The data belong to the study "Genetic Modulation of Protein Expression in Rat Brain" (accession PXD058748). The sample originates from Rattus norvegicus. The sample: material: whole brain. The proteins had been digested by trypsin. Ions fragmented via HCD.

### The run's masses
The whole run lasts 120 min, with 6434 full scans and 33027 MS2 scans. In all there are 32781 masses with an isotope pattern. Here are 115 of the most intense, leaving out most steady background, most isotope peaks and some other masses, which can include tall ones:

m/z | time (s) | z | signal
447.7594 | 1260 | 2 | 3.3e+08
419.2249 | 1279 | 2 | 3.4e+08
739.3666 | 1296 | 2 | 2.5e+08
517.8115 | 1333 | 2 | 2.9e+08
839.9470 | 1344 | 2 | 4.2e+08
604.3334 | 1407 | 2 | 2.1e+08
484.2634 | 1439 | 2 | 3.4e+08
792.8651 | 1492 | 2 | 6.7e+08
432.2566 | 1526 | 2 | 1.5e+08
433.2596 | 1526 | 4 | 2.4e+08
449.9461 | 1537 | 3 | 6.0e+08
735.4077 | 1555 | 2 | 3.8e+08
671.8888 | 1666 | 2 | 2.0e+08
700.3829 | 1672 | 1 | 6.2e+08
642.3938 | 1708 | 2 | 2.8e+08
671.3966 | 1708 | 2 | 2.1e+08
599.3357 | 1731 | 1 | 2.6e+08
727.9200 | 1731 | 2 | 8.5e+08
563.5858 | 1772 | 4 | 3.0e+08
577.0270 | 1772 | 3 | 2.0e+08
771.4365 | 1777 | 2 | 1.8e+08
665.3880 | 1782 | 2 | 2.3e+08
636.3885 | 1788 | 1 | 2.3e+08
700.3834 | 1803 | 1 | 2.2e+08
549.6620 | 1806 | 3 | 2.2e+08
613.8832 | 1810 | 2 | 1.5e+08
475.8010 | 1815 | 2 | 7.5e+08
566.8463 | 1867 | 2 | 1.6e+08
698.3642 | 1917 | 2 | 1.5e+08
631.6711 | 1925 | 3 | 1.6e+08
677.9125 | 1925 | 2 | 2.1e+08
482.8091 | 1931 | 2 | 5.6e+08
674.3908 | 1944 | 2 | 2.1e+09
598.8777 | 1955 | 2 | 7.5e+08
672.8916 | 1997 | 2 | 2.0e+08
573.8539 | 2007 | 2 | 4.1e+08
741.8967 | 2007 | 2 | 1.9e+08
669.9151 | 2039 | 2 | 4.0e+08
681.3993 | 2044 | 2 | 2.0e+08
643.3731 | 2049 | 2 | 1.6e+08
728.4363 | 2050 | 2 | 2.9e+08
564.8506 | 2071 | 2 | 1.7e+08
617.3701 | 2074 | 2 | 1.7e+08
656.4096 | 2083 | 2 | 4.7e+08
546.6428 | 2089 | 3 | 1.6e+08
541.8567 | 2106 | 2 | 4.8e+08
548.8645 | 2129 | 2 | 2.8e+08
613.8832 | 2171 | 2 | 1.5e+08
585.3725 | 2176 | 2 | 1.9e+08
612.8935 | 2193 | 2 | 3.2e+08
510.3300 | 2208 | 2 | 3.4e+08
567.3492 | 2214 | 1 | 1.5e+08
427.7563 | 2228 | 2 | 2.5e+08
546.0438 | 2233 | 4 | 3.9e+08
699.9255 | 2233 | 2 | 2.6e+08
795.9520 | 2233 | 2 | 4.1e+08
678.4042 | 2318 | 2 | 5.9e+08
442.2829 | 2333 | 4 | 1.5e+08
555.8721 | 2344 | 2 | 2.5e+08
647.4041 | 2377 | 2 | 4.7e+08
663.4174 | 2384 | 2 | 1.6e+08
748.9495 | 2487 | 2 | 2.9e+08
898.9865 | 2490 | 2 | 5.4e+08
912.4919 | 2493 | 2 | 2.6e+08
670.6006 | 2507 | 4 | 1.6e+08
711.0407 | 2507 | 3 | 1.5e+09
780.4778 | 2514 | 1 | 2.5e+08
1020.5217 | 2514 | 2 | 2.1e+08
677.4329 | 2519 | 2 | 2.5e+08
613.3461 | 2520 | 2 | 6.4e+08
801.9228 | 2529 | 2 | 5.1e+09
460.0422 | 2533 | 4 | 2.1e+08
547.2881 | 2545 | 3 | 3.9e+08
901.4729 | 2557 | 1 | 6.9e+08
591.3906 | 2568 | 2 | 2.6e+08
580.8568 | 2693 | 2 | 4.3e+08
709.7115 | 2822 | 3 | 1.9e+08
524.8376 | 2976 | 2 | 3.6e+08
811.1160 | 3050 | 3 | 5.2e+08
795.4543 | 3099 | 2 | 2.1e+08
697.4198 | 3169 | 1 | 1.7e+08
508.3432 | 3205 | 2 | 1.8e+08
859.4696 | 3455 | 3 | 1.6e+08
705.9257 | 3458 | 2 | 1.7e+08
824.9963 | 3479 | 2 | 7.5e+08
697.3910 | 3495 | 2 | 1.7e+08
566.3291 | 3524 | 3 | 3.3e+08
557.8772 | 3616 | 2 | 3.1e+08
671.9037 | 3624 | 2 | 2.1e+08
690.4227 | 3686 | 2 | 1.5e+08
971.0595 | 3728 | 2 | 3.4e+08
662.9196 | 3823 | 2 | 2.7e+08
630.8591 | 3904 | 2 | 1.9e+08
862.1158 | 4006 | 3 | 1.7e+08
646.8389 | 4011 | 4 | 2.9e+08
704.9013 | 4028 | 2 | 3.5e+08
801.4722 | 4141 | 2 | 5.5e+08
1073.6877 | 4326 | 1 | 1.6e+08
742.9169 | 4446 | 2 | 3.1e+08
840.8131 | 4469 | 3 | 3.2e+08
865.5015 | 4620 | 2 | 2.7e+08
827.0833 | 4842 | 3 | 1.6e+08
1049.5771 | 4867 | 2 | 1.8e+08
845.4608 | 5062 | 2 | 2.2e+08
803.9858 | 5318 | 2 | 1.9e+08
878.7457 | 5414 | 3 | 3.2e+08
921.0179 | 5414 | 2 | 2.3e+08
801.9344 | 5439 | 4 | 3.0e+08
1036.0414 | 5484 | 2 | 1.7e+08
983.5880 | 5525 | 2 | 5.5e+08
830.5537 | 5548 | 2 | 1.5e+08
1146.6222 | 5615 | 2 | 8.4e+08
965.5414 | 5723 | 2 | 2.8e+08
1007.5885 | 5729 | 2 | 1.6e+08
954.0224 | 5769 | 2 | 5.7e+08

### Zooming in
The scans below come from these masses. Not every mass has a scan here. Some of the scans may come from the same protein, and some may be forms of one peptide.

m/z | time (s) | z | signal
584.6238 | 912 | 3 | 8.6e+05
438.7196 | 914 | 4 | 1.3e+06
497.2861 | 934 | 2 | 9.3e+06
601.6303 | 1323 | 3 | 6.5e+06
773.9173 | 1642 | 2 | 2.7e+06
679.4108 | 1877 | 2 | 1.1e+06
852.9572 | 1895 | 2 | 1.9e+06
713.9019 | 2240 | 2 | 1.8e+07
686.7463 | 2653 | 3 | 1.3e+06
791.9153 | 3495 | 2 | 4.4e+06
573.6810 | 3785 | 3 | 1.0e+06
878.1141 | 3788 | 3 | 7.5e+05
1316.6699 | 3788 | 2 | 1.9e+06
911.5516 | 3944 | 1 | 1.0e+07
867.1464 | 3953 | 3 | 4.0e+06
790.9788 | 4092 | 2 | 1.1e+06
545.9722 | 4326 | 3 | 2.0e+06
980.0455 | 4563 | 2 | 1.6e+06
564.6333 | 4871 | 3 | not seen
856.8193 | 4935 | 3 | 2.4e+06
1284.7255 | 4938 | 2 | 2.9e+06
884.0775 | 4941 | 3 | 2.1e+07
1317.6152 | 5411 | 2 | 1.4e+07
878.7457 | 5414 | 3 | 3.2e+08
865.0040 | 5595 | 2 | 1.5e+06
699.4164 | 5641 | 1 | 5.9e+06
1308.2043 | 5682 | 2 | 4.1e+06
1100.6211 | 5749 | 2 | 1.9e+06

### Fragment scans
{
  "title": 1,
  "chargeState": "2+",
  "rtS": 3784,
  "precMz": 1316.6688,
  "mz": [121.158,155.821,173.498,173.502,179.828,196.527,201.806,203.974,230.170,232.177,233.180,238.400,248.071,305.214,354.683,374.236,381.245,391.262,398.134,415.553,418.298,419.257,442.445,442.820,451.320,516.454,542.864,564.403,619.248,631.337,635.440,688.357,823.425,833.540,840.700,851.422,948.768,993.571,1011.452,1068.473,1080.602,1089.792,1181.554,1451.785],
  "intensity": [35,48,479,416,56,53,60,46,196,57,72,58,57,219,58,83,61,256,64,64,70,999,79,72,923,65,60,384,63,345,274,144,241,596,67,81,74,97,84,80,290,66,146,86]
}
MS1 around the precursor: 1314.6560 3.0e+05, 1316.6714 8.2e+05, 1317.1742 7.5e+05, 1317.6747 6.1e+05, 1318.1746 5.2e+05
Sequences that fit:
  [TMTpro]-NPDGYC[Carbamidomethyl]GLGGTGVSC[Carbamidomethyl]PTAIK[TMTpro]	99%
Peak labels: 451.320 is y1, 564.403 is y2, 635.440 is y3, 833.540 is y5, 993.571 is y6, 1080.602 is y7, 1451.785 is y12, 419.257 is b1, 631.337 is b3, 688.357 is b4, 851.422 is b5, 1011.452 is b6, 1068.473 is b7, 1181.554 is b8, 391.262 is a1, 823.425 is a5, 248.071 is int SC[Carbamidomethyl], 305.214 is whole tag

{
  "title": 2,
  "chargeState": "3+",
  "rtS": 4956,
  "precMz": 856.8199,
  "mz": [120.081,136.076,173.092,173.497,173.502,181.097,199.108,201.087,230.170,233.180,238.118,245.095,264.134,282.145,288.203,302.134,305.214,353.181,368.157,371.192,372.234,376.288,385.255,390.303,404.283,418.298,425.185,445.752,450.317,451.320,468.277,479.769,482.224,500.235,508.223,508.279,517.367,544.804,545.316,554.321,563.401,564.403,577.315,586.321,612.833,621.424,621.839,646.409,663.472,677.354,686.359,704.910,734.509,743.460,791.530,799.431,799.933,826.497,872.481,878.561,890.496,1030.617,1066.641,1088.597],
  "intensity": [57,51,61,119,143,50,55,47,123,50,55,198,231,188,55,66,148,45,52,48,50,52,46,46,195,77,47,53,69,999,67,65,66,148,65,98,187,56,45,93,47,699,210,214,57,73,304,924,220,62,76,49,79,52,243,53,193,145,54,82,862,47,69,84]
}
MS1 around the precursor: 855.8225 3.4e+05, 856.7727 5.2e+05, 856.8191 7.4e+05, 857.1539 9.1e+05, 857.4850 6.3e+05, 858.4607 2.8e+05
Sequences that fit:
  [TMTpro]-VLEPM[Oxidation]PTTAEISTSGAVLK[TMTpro]	99%
Peak labels: 451.320 is y1, 564.403 is y2, 663.472 is y3, 734.509 is y4, 791.530 is y5, 878.561 is y6, 1066.641 is y8, 404.283 is b1, 517.367 is b2, 646.409 is b3, 743.460 is b4, 890.496 is b5, 1088.597 is b7, 826.497 is b5-CH4SO, 872.481 is b5-H2O, 376.288 is a1, 173.092 is int TA, 181.097 is int PT-H2O, 199.108 is int PT, 201.087 is int AE, 245.095 is int PM[Oxidation], 302.134 is int TAE, 371.192 is int PTTA, 500.235 is int PTTAE, 305.214 is whole tag

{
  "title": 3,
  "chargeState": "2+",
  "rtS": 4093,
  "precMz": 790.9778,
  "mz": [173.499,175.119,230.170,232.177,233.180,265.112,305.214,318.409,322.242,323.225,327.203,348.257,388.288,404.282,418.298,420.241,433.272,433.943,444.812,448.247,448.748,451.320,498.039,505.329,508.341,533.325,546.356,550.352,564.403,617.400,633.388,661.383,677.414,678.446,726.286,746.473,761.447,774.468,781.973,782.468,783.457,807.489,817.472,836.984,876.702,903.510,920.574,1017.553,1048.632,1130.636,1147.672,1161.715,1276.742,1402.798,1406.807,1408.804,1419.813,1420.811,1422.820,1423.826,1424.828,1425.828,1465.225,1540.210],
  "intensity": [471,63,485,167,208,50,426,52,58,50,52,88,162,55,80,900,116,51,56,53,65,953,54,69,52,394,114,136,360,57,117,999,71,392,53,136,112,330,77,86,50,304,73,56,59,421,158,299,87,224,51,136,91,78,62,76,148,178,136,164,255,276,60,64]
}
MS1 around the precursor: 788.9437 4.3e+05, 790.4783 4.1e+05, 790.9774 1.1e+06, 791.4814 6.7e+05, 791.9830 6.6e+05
Sequences that fit:
  [TMTpro]-DLQIENLK[TMTpro]	99%
Peak labels: 451.320 is y1, 564.403 is y2, 678.446 is y3, 807.489 is y4, 920.574 is y5, 1048.632 is y6, 1161.715 is y7, 420.241 is b1, 533.325 is b2, 661.383 is b3, 774.468 is b4, 903.510 is b5, 1017.553 is b6, 1130.636 is b7, 505.329 is a2, 633.388 is a3, 746.473 is a4, 781.973 is prec-H2O^2, 782.468 is prec-NH3^2, 305.214 is whole tag

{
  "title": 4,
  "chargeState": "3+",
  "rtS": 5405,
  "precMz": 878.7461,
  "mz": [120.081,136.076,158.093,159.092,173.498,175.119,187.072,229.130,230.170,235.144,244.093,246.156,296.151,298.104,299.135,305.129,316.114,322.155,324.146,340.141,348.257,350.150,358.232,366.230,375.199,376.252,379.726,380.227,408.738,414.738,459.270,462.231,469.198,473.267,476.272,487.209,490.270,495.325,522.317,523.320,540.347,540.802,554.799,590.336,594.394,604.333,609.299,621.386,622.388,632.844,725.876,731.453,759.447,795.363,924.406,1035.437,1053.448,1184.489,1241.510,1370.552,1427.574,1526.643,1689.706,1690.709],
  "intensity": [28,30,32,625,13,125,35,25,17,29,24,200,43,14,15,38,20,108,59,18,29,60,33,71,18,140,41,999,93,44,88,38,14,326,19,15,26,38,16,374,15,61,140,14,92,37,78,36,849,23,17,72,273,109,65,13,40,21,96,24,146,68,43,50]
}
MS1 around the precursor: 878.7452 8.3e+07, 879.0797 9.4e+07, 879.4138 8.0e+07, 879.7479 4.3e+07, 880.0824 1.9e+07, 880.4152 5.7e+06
Sequences that fit:
  [TMTpro]-AFVHWYVGEGMEEGEFSEAR	99%
Peak labels: 175.119 is y1, 246.156 is y2, 375.199 is y3, 462.231 is y4, 609.299 is y5, 795.363 is y7, 924.406 is y8, 1053.448 is y9, 1184.489 is y10, 1241.510 is y11, 1370.552 is y12, 1427.574 is y13, 1526.643 is y14, 1689.706 is y15, 376.252 is b1, 523.320 is b2, 622.388 is b3, 759.447 is b4, 380.227 is b4^2, 473.267 is b5^2, 554.799 is b6^2, 604.333 is b7^2, 632.844 is b8^2, 725.876 is b10^2, 158.093 is y1-NH3, 229.130 is y2-NH3, 296.151 is y5-H2O^2, 1035.437 is y9-H2O, 348.257 is a1, 495.325 is a2, 594.394 is a3, 731.453 is a4, 187.072 is int GE, 244.093 is int GEG, 298.104 is int EEG-H2O, 316.114 is int EEG, 322.155 is int WY-CO, 324.146 is int HW, 350.150 is int WY, 487.209 is int HWY, 120.081 is immonium F, 136.076 is immonium Y, 159.092 is immonium W, 1690.709 is y15 iso1

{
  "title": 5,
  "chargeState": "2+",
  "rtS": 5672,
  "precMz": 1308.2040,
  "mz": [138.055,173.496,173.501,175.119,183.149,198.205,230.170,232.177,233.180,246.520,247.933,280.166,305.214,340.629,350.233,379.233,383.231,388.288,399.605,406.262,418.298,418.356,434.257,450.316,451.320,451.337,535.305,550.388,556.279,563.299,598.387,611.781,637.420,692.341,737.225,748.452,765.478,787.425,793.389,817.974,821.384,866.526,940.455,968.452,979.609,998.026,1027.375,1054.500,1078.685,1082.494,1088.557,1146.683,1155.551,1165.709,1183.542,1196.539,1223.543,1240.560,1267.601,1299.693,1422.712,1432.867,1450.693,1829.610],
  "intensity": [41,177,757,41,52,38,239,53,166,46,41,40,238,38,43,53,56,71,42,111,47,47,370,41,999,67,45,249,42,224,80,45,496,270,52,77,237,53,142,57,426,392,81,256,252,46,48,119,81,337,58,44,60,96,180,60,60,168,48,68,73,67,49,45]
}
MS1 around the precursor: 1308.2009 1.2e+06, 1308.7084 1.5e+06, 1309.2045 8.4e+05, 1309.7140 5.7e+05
Sequences that fit:
  [TMTpro]-EEEEFNTGPLSVLTQSVK[TMTpro]	99%
Peak labels: 451.320 is y1, 550.388 is y2, 637.420 is y3, 765.478 is y4, 866.526 is y5, 979.609 is y6, 1078.685 is y7, 1165.709 is y8, 1432.867 is y11, 434.257 is b1, 563.299 is b2, 692.341 is b3, 821.384 is b4, 968.452 is b5, 1082.494 is b6, 1183.542 is b7, 1240.560 is b8, 1450.693 is b10, 748.452 is y4-NH3, 1223.543 is b8-NH3, 406.262 is a1, 535.305 is a2, 793.389 is a4, 940.455 is a5, 1054.500 is a6, 1155.551 is a7, 1422.712 is a10, 1299.693 is prec-NH3^2, 305.214 is whole tag

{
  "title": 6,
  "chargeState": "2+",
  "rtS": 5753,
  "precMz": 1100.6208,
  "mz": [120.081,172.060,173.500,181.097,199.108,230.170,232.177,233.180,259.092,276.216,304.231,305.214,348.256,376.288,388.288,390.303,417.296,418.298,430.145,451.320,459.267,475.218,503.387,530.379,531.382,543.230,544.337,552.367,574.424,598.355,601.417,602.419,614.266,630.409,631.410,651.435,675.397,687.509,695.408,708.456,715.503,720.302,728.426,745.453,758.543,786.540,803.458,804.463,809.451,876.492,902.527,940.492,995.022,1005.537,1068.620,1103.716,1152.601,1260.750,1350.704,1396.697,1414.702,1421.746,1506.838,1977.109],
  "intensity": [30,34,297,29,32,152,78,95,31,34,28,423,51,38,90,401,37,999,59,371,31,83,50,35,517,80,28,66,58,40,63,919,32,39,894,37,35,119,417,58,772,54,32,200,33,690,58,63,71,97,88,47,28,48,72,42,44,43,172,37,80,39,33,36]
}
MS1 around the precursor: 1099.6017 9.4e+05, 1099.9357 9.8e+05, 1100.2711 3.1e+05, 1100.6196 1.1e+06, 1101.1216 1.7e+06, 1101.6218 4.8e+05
Sequences that fit:
  [TMTpro]-ILALAPTFEMNPM[Oxidation]K[TMTpro]	99%
Peak labels: 451.320 is y1, 598.355 is y2, 695.408 is y3, 809.451 is y4, 940.492 is y5, 1414.702 is y9, 418.298 is b1, 531.382 is b2, 602.419 is b3, 715.503 is b4, 786.540 is b5, 1260.750 is b9, 631.410 is y3-CH4SO, 745.453 is y4-CH4SO, 876.492 is y5-CH4SO, 1005.537 is y6-CH4SO, 1152.601 is y7-CH4SO, 1350.704 is y9-CH4SO, 1396.697 is y9-H2O, 1421.746 is y10-CH4SO, 390.303 is a1, 503.387 is a2, 574.424 is a3, 687.509 is a4, 758.543 is a5, 1068.620 is prec-CH4SO^2, 181.097 is int PT-H2O, 199.108 is int PT, 475.218 is int PTFE, 720.302 is int PTFEMN, 120.081 is immonium F, 305.214 is whole tag

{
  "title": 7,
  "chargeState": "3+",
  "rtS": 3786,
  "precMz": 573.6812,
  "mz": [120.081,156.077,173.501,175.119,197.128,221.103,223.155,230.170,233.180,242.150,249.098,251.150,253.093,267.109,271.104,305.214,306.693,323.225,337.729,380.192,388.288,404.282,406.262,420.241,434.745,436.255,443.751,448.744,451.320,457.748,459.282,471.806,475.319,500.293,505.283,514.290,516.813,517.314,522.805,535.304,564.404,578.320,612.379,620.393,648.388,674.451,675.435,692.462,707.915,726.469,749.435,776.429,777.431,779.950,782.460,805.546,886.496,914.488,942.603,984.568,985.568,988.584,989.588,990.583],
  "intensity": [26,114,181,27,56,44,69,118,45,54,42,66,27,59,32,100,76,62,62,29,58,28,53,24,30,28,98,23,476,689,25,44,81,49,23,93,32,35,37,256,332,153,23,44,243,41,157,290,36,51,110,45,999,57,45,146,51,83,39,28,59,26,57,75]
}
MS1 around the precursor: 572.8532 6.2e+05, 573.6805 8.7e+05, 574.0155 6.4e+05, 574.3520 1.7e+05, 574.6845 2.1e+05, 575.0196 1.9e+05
Sequences that fit:
  [TMTpro]-TELEHLQLK[TMTpro]	99%
Peak labels: 451.320 is y1, 564.404 is y2, 692.462 is y3, 805.546 is y4, 942.603 is y5, 471.806 is y5^2, 406.262 is b1, 535.304 is b2, 648.388 is b3, 777.431 is b4, 914.488 is b5, 457.748 is b5^2, 514.290 is b6^2, 578.320 is b7^2, 674.451 is y3-H2O, 675.435 is y3-NH3, 448.744 is b5-H2O^2, 505.283 is b6-H2O^2, 620.393 is a3, 749.435 is a4, 886.496 is a5, 223.155 is int HL-CO, 242.150 is int LQ, 249.098 is int EH-H2O, 251.150 is int HL, 267.109 is int EH, 380.192 is int LEH, 305.214 is whole tag

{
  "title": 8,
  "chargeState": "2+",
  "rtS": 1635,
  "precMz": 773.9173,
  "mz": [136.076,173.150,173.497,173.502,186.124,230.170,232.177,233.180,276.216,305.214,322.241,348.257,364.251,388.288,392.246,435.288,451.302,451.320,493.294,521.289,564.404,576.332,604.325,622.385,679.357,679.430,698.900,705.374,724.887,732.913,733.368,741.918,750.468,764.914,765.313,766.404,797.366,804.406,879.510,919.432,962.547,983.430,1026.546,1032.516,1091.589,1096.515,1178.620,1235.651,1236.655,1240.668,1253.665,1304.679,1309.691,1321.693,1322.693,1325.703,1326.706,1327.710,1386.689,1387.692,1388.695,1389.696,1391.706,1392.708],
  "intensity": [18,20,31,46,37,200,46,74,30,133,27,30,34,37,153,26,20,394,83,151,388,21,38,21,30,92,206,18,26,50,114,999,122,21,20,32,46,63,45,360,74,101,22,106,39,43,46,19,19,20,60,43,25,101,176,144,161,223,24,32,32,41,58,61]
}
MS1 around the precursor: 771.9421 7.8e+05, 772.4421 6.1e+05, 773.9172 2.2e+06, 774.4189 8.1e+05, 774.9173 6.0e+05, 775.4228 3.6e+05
Sequences that fit:
  [TMTpro]-SEM[Oxidation]EADIK[TMTpro]	99%
Peak labels: 451.320 is y1, 564.404 is y2, 679.430 is y3, 750.468 is y4, 879.510 is y5, 1026.546 is y6, 392.246 is b1, 521.289 is b2, 797.366 is b4, 983.430 is b6, 1096.515 is b7, 962.547 is y6-CH4SO, 1091.589 is y7-CH4SO, 604.325 is b3-CH4SO, 733.368 is b4-CH4SO, 804.406 is b5-CH4SO, 919.432 is b6-CH4SO, 1032.516 is b7-CH4SO, 364.251 is a1, 493.294 is a2, 741.918 is prec-CH4SO^2, 764.914 is prec-H2O^2, 305.214 is whole tag

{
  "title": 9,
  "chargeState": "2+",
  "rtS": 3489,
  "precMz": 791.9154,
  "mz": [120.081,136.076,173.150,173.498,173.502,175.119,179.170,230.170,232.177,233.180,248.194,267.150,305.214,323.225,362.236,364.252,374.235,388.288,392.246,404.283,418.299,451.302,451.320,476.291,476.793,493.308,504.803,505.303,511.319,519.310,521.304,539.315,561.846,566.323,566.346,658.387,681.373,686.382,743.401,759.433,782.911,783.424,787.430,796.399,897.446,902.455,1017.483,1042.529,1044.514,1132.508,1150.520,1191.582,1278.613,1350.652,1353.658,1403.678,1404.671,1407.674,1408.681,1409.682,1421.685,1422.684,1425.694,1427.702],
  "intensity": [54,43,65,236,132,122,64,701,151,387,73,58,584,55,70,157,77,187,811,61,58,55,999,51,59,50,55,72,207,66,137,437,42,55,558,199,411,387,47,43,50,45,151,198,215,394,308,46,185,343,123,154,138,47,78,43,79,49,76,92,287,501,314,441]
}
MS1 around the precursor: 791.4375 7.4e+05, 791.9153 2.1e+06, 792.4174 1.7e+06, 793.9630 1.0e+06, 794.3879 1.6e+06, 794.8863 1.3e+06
Sequences that fit:
  [TMTpro]-SFFTDDDK[TMTpro]	99%
Peak labels: 451.320 is y1, 566.346 is y2, 681.373 is y3, 796.399 is y4, 897.446 is y5, 1044.514 is y6, 1191.582 is y7, 392.246 is b1, 539.315 is b2, 686.382 is b3, 787.430 is b4, 902.455 is b5, 1017.483 is b6, 1132.508 is b7, 521.304 is b2-H2O, 364.252 is a1, 511.319 is a2, 658.387 is a3, 759.433 is a4, 782.911 is prec-H2O^2, 120.081 is immonium F, 305.214 is whole tag

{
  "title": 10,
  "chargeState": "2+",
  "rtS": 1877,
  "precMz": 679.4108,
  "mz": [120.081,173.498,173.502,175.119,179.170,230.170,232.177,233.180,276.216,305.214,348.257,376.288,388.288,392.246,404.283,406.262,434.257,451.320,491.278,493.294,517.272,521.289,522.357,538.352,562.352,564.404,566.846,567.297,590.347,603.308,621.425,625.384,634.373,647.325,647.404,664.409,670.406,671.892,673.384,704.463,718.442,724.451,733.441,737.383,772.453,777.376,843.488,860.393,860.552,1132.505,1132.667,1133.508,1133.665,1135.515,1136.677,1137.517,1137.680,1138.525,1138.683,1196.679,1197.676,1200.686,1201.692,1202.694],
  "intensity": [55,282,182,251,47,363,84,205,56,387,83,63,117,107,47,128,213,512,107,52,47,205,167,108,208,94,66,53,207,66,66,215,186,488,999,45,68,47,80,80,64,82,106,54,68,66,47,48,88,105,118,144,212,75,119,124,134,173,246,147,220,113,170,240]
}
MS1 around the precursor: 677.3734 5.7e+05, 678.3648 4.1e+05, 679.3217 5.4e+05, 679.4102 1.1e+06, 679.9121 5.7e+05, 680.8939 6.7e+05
Sequences that fit:
  [TMTpro]-SEIVSSK[TMTpro]	99%
Peak labels: 451.320 is y1, 538.352 is y2, 625.384 is y3, 724.451 is y4, 392.246 is b1, 521.289 is b2, 634.373 is b3, 733.441 is b4, 493.294 is a2, 670.406 is prec-H2O^2, 305.214 is whole tag

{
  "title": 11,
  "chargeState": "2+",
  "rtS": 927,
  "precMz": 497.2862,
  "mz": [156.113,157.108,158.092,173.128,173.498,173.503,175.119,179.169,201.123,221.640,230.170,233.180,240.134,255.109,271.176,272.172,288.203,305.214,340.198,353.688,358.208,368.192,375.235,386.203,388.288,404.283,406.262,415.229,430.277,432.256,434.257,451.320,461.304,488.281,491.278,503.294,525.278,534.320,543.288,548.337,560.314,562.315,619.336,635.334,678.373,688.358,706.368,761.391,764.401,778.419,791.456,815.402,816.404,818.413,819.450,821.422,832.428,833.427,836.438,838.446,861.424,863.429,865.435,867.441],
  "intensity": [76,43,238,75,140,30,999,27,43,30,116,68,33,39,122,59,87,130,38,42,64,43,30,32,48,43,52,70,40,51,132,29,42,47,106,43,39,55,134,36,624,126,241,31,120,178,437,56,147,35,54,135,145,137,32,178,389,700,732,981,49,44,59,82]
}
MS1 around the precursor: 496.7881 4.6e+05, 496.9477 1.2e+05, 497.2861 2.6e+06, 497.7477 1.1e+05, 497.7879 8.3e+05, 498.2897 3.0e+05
Sequences that fit:
  [TMTpro]-EGAGSLR	99%
Peak labels: 175.119 is y1, 288.203 is y2, 375.235 is y3, 432.256 is y4, 503.294 is y5, 560.314 is y6, 434.257 is b1, 491.278 is b2, 562.315 is b3, 619.336 is b4, 706.368 is b5, 819.450 is b6, 157.108 is y1-H2O, 158.092 is y1-NH3, 271.176 is y2-NH3, 358.208 is y3-NH3, 415.229 is y4-NH3, 543.288 is y6-NH3, 688.358 is b5-H2O, 406.262 is a1, 534.320 is a3, 678.373 is a5, 791.456 is a6, 488.281 is prec-H2O^2, 173.128 is int SL-CO, 201.123 is int SL, 305.214 is whole tag

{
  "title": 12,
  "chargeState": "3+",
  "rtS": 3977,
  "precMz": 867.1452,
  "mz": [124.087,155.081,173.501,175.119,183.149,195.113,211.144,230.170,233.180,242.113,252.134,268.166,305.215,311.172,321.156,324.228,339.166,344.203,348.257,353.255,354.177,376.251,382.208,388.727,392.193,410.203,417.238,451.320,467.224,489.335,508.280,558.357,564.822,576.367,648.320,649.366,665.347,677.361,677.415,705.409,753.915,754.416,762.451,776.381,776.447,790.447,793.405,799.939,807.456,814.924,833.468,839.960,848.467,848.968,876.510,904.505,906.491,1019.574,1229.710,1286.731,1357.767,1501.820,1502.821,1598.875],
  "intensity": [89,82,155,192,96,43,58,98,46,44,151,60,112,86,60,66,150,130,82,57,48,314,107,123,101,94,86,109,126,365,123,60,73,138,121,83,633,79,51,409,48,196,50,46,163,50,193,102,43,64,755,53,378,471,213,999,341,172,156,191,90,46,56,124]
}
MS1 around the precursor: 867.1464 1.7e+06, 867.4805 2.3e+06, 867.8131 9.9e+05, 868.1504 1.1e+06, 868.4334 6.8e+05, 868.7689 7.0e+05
Sequences that fit:
  [TMTpro]-AISEAGAPPGSAGPLLLQPQQHR	99%
Peak labels: 175.119 is y1, 665.347 is y5, 793.405 is y6, 906.491 is y7, 1019.574 is y8, 1229.710 is y10, 1286.731 is y11, 1357.767 is y12, 1501.820 is y14, 1598.875 is y15, 799.939 is y15^2, 848.467 is y16^2, 376.251 is b1, 489.335 is b2, 576.367 is b3, 705.409 is b4, 776.447 is b5, 833.468 is b6, 904.505 is b7, 648.320 is y5-NH3, 776.381 is y6-NH3, 839.960 is y16-NH3^2, 558.357 is b3-H2O, 348.257 is a1, 677.415 is a4, 876.510 is a7, 155.081 is int PG, 183.149 is int PL-CO, 195.113 is int PP, 211.144 is int PL, 242.113 is int PGS, 252.134 is int PPG, 268.166 is int GPL, 324.228 is int PLL, 339.166 is int PPGS, 354.177 is int QPQ, 410.203 is int PPGSA, 467.224 is int PPGSAG, 305.215 is whole tag, 848.968 is y16^2 iso1, 1502.821 is y14 iso1

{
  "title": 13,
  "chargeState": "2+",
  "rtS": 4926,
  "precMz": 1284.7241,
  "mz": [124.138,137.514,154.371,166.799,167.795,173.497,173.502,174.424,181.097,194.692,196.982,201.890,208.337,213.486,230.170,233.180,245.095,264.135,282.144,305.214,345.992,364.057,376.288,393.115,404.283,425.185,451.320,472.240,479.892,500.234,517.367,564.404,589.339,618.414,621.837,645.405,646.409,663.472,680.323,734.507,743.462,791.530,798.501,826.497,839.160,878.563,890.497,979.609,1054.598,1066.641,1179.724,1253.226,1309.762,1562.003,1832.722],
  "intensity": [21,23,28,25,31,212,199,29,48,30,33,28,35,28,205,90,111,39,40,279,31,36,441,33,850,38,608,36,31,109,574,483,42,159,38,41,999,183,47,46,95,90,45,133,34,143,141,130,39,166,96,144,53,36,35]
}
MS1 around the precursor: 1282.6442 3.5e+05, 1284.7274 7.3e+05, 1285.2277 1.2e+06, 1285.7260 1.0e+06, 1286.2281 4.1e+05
Same neutral mass as scan 2, at another charge. Shared peaks include scan 2's b5, y1, y2, y3, y4, y5, y6 and y8.
Sequences that fit:
  [TMTpro]-VLEPM[Oxidation]PTTAEISTSGAVLK[TMTpro]	99%
Peak labels: 451.320 is y1, 564.404 is y2, 663.472 is y3, 734.507 is y4, 791.530 is y5, 878.563 is y6, 979.609 is y7, 1066.641 is y8, 1179.724 is y9, 404.283 is b1, 517.367 is b2, 646.409 is b3, 743.462 is b4, 890.497 is b5, 826.497 is b5-CH4SO, 376.288 is a1, 618.414 is a3, 245.095 is int PM[Oxidation], 500.234 is int PTTAE, 305.214 is whole tag

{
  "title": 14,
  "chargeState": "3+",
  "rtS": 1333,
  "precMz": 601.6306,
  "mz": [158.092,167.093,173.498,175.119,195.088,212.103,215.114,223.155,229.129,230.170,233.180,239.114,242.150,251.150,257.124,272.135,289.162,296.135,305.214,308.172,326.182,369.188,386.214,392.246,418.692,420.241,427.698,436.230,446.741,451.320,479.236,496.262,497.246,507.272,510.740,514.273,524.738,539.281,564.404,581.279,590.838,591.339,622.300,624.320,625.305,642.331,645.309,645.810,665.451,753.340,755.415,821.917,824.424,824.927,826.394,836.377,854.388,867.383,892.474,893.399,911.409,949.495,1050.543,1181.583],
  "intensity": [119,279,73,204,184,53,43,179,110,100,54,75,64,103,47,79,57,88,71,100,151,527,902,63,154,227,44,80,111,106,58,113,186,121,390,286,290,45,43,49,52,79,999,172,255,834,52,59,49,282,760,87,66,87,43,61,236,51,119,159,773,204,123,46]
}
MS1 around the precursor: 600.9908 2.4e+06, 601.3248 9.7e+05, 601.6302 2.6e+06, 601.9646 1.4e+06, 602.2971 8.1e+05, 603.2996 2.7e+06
Sequences that fit:
  [TMTpro]-DSDMTGHIQQPGGR	99%
Peak labels: 175.119 is y1, 289.162 is y3, 386.214 is y4, 514.273 is y5, 642.331 is y6, 755.415 is y7, 892.474 is y8, 446.741 is y8^2, 949.495 is y9, 1050.543 is y10, 1181.583 is y11, 420.241 is b1, 507.272 is b2, 622.300 is b3, 753.340 is b4, 854.388 is b5, 911.409 is b6, 524.738 is b7^2, 581.279 is b8^2, 645.309 is b9^2, 158.092 is y1-NH3, 215.114 is y2-NH3, 272.135 is y3-NH3, 369.188 is y4-NH3, 497.246 is y5-NH3, 625.305 is y6-NH3, 836.377 is b5-H2O, 893.399 is b6-H2O, 392.246 is a1, 826.394 is a5, 167.093 is int GH-CO, 195.088 is int GH, 212.103 is int PGG, 223.155 is int HI-CO, 229.129 is int QQ-CO, 242.150 is int IQ, 251.150 is int HI, 257.124 is int QQ, 296.135 is int TGH, 308.172 is int GHI, 436.230 is int GHIQ, 305.214 is whole tag, 645.810 is b9^2 iso1

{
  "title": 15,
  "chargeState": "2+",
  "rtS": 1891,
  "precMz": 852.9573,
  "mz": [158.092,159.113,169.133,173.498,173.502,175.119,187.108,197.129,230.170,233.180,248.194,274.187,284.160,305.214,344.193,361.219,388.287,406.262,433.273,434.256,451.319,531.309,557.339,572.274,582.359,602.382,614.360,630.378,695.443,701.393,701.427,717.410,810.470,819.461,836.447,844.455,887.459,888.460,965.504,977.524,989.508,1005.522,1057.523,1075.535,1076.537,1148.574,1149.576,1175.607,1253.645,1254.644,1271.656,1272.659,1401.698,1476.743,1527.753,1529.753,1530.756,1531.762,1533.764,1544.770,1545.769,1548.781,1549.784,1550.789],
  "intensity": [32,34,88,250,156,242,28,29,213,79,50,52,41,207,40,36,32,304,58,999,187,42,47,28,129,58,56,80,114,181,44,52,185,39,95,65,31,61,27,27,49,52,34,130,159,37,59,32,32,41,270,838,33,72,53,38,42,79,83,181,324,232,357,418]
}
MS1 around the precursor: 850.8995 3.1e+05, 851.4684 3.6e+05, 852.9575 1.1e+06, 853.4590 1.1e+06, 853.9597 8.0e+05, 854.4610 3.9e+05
Sequences that fit:
  [TMTpro]-EPVSTGESGPVSVR	99%
Peak labels: 175.119 is y1, 274.187 is y2, 361.219 is y3, 557.339 is y5, 614.360 is y6, 701.393 is y7, 887.459 is y9, 1075.535 is y11, 1271.656 is y13, 434.256 is b1, 531.309 is b2, 630.378 is b3, 717.410 is b4, 1148.574 is b9, 158.092 is y1-NH3, 344.193 is y3-NH3, 1057.523 is y11-H2O, 1253.645 is y13-H2O, 406.262 is a1, 602.382 is a3, 284.160 is int PVS, 305.214 is whole tag, 1076.537 is y11 iso1, 1254.644 is y13-H2O iso1

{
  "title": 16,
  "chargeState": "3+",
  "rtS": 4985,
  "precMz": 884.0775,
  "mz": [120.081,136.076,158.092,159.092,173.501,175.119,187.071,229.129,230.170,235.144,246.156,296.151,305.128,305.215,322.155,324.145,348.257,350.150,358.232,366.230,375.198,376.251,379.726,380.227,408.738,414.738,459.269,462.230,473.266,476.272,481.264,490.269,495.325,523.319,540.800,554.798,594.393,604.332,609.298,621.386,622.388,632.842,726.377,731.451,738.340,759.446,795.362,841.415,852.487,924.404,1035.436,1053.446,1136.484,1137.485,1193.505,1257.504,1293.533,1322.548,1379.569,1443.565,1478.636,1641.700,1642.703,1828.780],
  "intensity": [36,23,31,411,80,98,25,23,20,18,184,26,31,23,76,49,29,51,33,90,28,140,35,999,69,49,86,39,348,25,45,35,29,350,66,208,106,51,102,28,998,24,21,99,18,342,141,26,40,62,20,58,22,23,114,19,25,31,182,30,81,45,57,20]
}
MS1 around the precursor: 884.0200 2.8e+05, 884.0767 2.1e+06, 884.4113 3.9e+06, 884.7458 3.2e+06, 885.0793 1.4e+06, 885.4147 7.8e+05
Compared with scan 4, this peptide measures about 15.99 Da heavier. The peaks in common include scan 4's y1, y2, y3, y4, y5, y7, y8 and y9. Moved by the same mass: that scan's y11 to 1257.504, y13 to 1443.565.
Sequences that fit:
  [TMTpro]-AFVHWYVGEGM[Oxidation]EEGEFSEAR	99%
Peak labels: 175.119 is y1, 246.156 is y2, 375.198 is y3, 462.230 is y4, 609.298 is y5, 738.340 is y6, 795.362 is y7, 924.404 is y8, 1053.446 is y9, 1257.504 is y11, 1443.565 is y13, 376.251 is b1, 523.319 is b2, 622.388 is b3, 759.446 is b4, 380.227 is b4^2, 473.266 is b5^2, 554.798 is b6^2, 604.332 is b7^2, 632.842 is b8^2, 158.092 is y1-NH3, 229.129 is y2-NH3, 296.151 is y5-H2O^2, 1035.436 is y9-H2O, 1136.484 is y10-CH4SO, 1193.505 is y11-CH4SO, 1322.548 is y12-CH4SO, 1379.569 is y13-CH4SO, 1478.636 is y14-CH4SO, 1641.700 is y15-CH4SO, 348.257 is a1, 495.325 is a2, 594.393 is a3, 731.451 is a4, 187.071 is int GE, 322.155 is int WY-CO, 324.145 is int HW, 350.150 is int WY, 120.081 is immonium F, 136.076 is immonium Y, 159.092 is immonium W, 305.215 is whole tag, 1137.485 is y10-CH4SO iso1, 1642.703 is y15-CH4SO iso1

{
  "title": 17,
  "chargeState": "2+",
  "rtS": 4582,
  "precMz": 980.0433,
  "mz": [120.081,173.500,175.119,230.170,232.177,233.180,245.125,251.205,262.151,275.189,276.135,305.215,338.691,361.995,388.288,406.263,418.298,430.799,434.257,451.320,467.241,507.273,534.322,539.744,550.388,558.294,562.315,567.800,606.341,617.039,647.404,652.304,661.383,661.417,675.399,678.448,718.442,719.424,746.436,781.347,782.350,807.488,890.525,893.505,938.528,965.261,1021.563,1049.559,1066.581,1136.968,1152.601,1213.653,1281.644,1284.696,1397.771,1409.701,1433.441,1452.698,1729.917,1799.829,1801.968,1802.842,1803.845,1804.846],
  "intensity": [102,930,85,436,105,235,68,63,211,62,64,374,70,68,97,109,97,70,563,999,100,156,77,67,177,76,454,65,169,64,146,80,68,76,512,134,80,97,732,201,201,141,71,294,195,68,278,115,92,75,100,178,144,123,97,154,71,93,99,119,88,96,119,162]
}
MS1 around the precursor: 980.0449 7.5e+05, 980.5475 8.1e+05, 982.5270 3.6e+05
Sequences that fit:
  [TMTpro]-EQLAFQMEQVK[TMTpro]	99%
Peak labels: 451.320 is y1, 550.388 is y2, 678.448 is y3, 807.488 is y4, 938.528 is y5, 1066.581 is y6, 1213.653 is y7, 1284.696 is y8, 1397.771 is y9, 434.257 is b1, 562.315 is b2, 675.399 is b3, 746.436 is b4, 893.505 is b5, 1021.563 is b6, 1152.601 is b7, 1281.644 is b8, 1409.701 is b9, 661.417 is y3-NH3, 1049.559 is y6-NH3, 406.263 is a1, 534.322 is a2, 647.404 is a3, 718.442 is a4, 276.135 is int FQ, 120.081 is immonium F, 305.215 is whole tag

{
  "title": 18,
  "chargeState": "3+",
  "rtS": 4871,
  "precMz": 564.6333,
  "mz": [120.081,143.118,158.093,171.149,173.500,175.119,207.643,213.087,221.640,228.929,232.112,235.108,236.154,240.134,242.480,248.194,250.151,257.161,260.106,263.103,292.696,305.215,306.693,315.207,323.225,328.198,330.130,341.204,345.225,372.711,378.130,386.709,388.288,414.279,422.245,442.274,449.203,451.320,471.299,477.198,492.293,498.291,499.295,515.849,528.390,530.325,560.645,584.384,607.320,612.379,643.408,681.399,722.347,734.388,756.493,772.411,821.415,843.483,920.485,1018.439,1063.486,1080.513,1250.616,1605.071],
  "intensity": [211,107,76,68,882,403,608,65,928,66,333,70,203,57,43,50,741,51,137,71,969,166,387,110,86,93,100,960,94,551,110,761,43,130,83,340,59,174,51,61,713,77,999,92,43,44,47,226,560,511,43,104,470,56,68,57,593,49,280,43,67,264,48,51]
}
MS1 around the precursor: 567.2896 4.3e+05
Sequences that fit:
  [TMTpro]-HGIC[Carbamidomethyl]VVDDFLGR	99%
Peak labels: 175.119 is y1, 345.225 is y3, 492.293 is y4, 607.320 is y5, 722.347 is y6, 821.415 is y7, 920.485 is y8, 1080.513 is y9, 1250.616 is y11, 442.274 is b1, 221.640 is b1^2, 499.295 is b2, 250.151 is b2^2, 612.379 is b3, 306.693 is b3^2, 772.411 is b4, 386.709 is b4^2, 158.093 is y1-NH3, 328.198 is y3-NH3, 1063.486 is y9-NH3, 414.279 is a1, 471.299 is a2, 584.384 is a3, 232.112 is int C[Carbamidomethyl]V-CO, 235.108 is int DF-CO, 260.106 is int C[Carbamidomethyl]V, 263.103 is int DF, 330.130 is int VDD, 378.130 is int DDF, 477.198 is int VDDF, 120.081 is immonium F, 305.215 is whole tag

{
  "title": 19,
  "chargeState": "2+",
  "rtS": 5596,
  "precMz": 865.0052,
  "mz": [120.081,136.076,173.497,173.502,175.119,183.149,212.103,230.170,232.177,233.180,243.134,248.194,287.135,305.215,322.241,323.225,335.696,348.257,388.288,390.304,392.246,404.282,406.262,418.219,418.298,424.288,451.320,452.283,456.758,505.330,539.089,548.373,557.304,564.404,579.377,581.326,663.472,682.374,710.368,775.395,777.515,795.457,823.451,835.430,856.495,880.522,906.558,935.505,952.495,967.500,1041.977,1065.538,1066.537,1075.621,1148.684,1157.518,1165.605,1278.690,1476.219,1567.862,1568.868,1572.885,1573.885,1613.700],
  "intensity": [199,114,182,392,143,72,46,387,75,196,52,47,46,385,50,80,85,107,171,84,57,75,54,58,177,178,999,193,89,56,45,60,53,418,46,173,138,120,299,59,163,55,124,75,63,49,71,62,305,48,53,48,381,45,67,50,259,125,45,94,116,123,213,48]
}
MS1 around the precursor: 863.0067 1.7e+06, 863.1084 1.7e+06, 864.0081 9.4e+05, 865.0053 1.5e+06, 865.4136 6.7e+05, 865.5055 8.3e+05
Sequences that fit:
  [TMTpro]-FEELENVLK[TMTpro]	99%
Peak labels: 451.320 is y1, 564.404 is y2, 663.472 is y3, 777.515 is y4, 906.558 is y5, 1148.684 is y7, 452.283 is b1, 581.326 is b2, 710.368 is b3, 823.451 is b4, 952.495 is b5, 1066.537 is b6, 1165.605 is b7, 1278.690 is b8, 424.288 is a1, 682.374 is a3, 795.457 is a4, 856.495 is prec-NH3^2, 243.134 is int EL, 120.081 is immonium F, 305.215 is whole tag

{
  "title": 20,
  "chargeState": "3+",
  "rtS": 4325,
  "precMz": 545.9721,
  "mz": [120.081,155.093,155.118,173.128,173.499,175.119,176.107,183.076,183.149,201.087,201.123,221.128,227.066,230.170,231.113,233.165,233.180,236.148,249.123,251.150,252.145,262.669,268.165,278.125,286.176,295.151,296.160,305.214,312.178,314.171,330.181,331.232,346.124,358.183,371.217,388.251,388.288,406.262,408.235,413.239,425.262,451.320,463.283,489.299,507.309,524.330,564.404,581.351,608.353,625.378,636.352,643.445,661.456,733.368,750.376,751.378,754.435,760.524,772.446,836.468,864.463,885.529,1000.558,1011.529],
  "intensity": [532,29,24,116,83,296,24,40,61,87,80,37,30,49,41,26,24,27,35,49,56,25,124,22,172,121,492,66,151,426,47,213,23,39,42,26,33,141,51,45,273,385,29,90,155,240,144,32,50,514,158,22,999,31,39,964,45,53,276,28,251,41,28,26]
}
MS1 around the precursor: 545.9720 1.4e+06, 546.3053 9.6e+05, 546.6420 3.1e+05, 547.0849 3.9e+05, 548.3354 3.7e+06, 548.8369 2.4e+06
Sequences that fit:
  [TMTpro]-TTEDLFTVIHR	99%
Peak labels: 175.119 is y1, 312.178 is y2, 425.262 is y3, 524.330 is y4, 262.669 is y4^2, 625.378 is y5, 772.446 is y6, 885.529 is y7, 1000.558 is y8, 406.262 is b1, 507.309 is b2, 636.352 is b3, 751.378 is b4, 864.463 is b5, 1011.529 is b6, 295.151 is y2-NH3, 408.235 is y3-NH3, 754.435 is y6-H2O, 489.299 is b2-H2O, 733.368 is b4-H2O, 608.353 is a3, 836.468 is a5, 173.128 is int TV-CO, 201.123 is int TV, 221.128 is int FT-CO, 231.113 is int FT-H2O, 249.123 is int FT, 251.150 is int IH, 346.124 is int TED, 120.081 is immonium F, 305.214 is whole tag

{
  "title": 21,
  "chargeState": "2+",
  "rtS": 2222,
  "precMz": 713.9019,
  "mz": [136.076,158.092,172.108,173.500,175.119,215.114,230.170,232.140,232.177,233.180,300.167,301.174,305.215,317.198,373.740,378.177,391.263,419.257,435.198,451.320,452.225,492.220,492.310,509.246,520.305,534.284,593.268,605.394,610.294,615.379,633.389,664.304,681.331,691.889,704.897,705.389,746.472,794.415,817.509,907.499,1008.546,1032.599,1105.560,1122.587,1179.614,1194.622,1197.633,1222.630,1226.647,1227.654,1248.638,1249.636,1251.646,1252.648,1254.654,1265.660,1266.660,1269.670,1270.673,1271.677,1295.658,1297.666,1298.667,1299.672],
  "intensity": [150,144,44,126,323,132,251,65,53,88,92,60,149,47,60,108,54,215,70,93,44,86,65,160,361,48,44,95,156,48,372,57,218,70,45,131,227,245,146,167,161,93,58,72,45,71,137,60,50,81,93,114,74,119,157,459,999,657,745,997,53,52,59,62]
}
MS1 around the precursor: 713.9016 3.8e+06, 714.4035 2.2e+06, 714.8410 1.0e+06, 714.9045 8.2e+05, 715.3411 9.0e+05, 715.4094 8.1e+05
Sequences that fit:
  [TMTpro]-NTIIATGGYGR	99%
Peak labels: 175.119 is y1, 232.140 is y2, 452.225 is y4, 509.246 is y5, 610.294 is y6, 681.331 is y7, 794.415 is y8, 907.499 is y9, 1008.546 is y10, 419.257 is b1, 520.305 is b2, 633.389 is b3, 746.472 is b4, 817.509 is b5, 1032.599 is b8, 158.092 is y1-NH3, 215.114 is y2-NH3, 378.177 is y3-NH3, 435.198 is y4-NH3, 492.220 is y5-NH3, 593.268 is y6-NH3, 664.304 is y7-NH3, 615.379 is b3-H2O, 391.263 is a1, 492.310 is a2, 605.394 is a3, 704.897 is prec-H2O^2, 705.389 is prec-NH3^2, 136.076 is immonium Y, 305.215 is whole tag

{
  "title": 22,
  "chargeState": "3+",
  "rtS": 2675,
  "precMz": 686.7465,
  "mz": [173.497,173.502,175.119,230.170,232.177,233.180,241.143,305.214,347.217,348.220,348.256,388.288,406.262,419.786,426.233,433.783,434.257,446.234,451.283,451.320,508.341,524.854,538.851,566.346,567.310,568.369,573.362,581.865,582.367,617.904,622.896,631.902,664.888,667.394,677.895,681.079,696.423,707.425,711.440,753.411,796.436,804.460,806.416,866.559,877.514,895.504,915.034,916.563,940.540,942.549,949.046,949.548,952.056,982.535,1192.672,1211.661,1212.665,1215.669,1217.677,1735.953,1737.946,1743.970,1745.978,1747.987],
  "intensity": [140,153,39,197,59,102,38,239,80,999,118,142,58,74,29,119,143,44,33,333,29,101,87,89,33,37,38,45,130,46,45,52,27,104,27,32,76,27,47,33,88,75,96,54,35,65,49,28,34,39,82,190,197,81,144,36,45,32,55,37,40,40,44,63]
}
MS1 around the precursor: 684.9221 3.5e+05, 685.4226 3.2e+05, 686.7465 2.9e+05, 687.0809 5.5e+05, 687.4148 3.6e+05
Sequences that fit:
  [TMTpro]-EK[TMTpro]PLSVETDK[TMTpro]	99%
Peak labels: 451.320 is y1, 566.346 is y2, 667.394 is y3, 796.436 is y4, 895.504 is y5, 982.535 is y6, 1192.672 is y8, 434.257 is b1, 866.559 is b2, 433.783 is b2^2, 538.851 is b4^2, 582.367 is b5^2, 631.902 is b6^2, 696.423 is b7^2, 804.460 is b9^2, 573.362 is b5-H2O^2, 622.896 is b6-H2O^2, 406.262 is a1, 305.214 is whole tag

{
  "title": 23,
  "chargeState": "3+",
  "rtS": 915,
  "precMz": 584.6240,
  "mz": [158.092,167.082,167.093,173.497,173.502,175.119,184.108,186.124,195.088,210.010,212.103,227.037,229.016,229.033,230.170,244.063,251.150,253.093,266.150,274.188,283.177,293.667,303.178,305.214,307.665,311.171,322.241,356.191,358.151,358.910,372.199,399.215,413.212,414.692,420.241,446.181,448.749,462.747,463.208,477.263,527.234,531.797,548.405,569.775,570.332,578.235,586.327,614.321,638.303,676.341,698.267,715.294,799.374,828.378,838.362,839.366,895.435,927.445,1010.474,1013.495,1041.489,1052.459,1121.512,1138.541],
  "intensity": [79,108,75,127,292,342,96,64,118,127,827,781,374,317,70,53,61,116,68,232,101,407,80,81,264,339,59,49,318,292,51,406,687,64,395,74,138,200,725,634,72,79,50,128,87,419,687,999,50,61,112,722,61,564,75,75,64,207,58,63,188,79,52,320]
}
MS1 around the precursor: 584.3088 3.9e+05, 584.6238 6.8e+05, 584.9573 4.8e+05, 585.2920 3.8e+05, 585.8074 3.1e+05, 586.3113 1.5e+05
Sequences that fit:
  [TMTpro]-DGHPNVLHDC[Carbamidomethyl]QR	99%
Peak labels: 175.119 is y1, 303.178 is y2, 463.208 is y3, 578.235 is y4, 715.294 is y5, 358.151 is y5^2, 828.378 is y6, 414.692 is y6^2, 927.445 is y7, 1041.489 is y8, 1138.541 is y9, 569.775 is y9^2, 638.303 is y10^2, 420.241 is b1, 477.263 is b2, 614.321 is b3, 307.665 is b3^2, 356.191 is b4^2, 413.212 is b5^2, 462.747 is b6^2, 158.092 is y1-NH3, 446.181 is y3-NH3, 698.267 is y5-NH3, 1121.512 is y9-NH3, 586.327 is a3, 167.093 is int GH-CO, 184.108 is int PN-CO, 195.088 is int GH, 212.103 is int PN, 251.150 is int LH, 253.093 is int HD, 311.171 is int PNV, 676.341 is int PNVLHD, 305.214 is whole tag

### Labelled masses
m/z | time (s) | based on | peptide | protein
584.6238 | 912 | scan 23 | [TMTpro]-DGHPNVLHDC[Carbamidomethyl]QR | Hip1r
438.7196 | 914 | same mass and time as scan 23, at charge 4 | [TMTpro]-DGHPNVLHDC[Carbamidomethyl]QR | Hip1r
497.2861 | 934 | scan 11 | [TMTpro]-EGAGSLR | Gprin1
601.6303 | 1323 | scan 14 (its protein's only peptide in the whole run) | [TMTpro]-DSDMTGHIQQPGGR | Slc7a10 (rests on one peptide)
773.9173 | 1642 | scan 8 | [TMTpro]-SEM[Oxidation]EADIK[TMTpro] | Pals2
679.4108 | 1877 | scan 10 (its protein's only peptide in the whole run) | [TMTpro]-SEIVSSK[TMTpro] | Tmem43 (rests on one peptide)
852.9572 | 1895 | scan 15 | [TMTpro]-EPVSTGESGPVSVR | Gprin1
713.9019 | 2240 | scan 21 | [TMTpro]-NTIIATGGYGR | Sdha
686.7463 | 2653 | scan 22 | [TMTpro]-EK[TMTpro]PLSVETDK[TMTpro] | Ro60
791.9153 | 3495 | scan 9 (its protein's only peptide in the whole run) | [TMTpro]-SFFTDDDK[TMTpro] | Arhgdib (rests on one peptide)
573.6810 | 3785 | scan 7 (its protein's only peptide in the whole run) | [TMTpro]-TELEHLQLK[TMTpro] | Bbs7 (rests on one peptide)
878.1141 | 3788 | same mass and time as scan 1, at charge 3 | [TMTpro]-NPDGYC[Carbamidomethyl]GLGGTGVSC[Carbamidomethyl]PTAIK[TMTpro] | Msra
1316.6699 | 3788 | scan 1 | [TMTpro]-NPDGYC[Carbamidomethyl]GLGGTGVSC[Carbamidomethyl]PTAIK[TMTpro] | Msra
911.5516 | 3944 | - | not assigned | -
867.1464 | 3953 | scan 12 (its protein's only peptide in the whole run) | [TMTpro]-AISEAGAPPGSAGPLLLQPQQHR | Tmem121b (rests on one peptide)
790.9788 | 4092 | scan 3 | [TMTpro]-DLQIENLK[TMTpro] | Hip1r
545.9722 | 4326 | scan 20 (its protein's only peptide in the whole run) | [TMTpro]-TTEDLFTVIHR | Nhsl2 (rests on one peptide)
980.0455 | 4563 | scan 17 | [TMTpro]-EQLAFQMEQVK[TMTpro] | Hip1r
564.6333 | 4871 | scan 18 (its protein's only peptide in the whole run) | [TMTpro]-HGIC[Carbamidomethyl]VVDDFLGR | Egln1 (rests on one peptide)
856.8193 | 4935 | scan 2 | [TMTpro]-VLEPM[Oxidation]PTTAEISTSGAVLK[TMTpro] | Cntn1
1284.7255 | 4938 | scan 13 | [TMTpro]-VLEPM[Oxidation]PTTAEISTSGAVLK[TMTpro] | Cntn1
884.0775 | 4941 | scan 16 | [TMTpro]-AFVHWYVGEGM[Oxidation]EEGEFSEAR | Tuba1a (or a close relative)
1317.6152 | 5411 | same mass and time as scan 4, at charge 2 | [TMTpro]-AFVHWYVGEGMEEGEFSEAR | Tuba1a (or a close relative)
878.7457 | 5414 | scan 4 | [TMTpro]-AFVHWYVGEGMEEGEFSEAR | Tuba1a (or a close relative)
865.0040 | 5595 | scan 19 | [TMTpro]-FEELENVLK[TMTpro] | Ktn1
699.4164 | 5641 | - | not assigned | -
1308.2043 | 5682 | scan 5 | [TMTpro]-EEEEFNTGPLSVLTQSVK[TMTpro] | Snrpd2
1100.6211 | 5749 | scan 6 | [TMTpro]-ILALAPTFEMNPM[Oxidation]K[TMTpro] | Cntn1

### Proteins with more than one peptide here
- Scans 2, 6 and 13: 2 peptides of Contactin-1 (Cntn1, Q63198). These scans cover residues 278-296 and 408-421 of its 1021 residues.
- Scans 3, 17 and 23: 3 peptides of Huntingtin-interacting protein 1-related protein (Hip1r, Q99PW9). These scans cover residues 108-119, 366-373 and 502-512 of its 1079 residues.
- Scans 11 and 15: 2 peptides of G protein-regulated inducer of neurite outgrowth 1 (Gprin1, A0A8I6AJM0). These scans cover residues 116-122 and 298-311 of its 914 residues.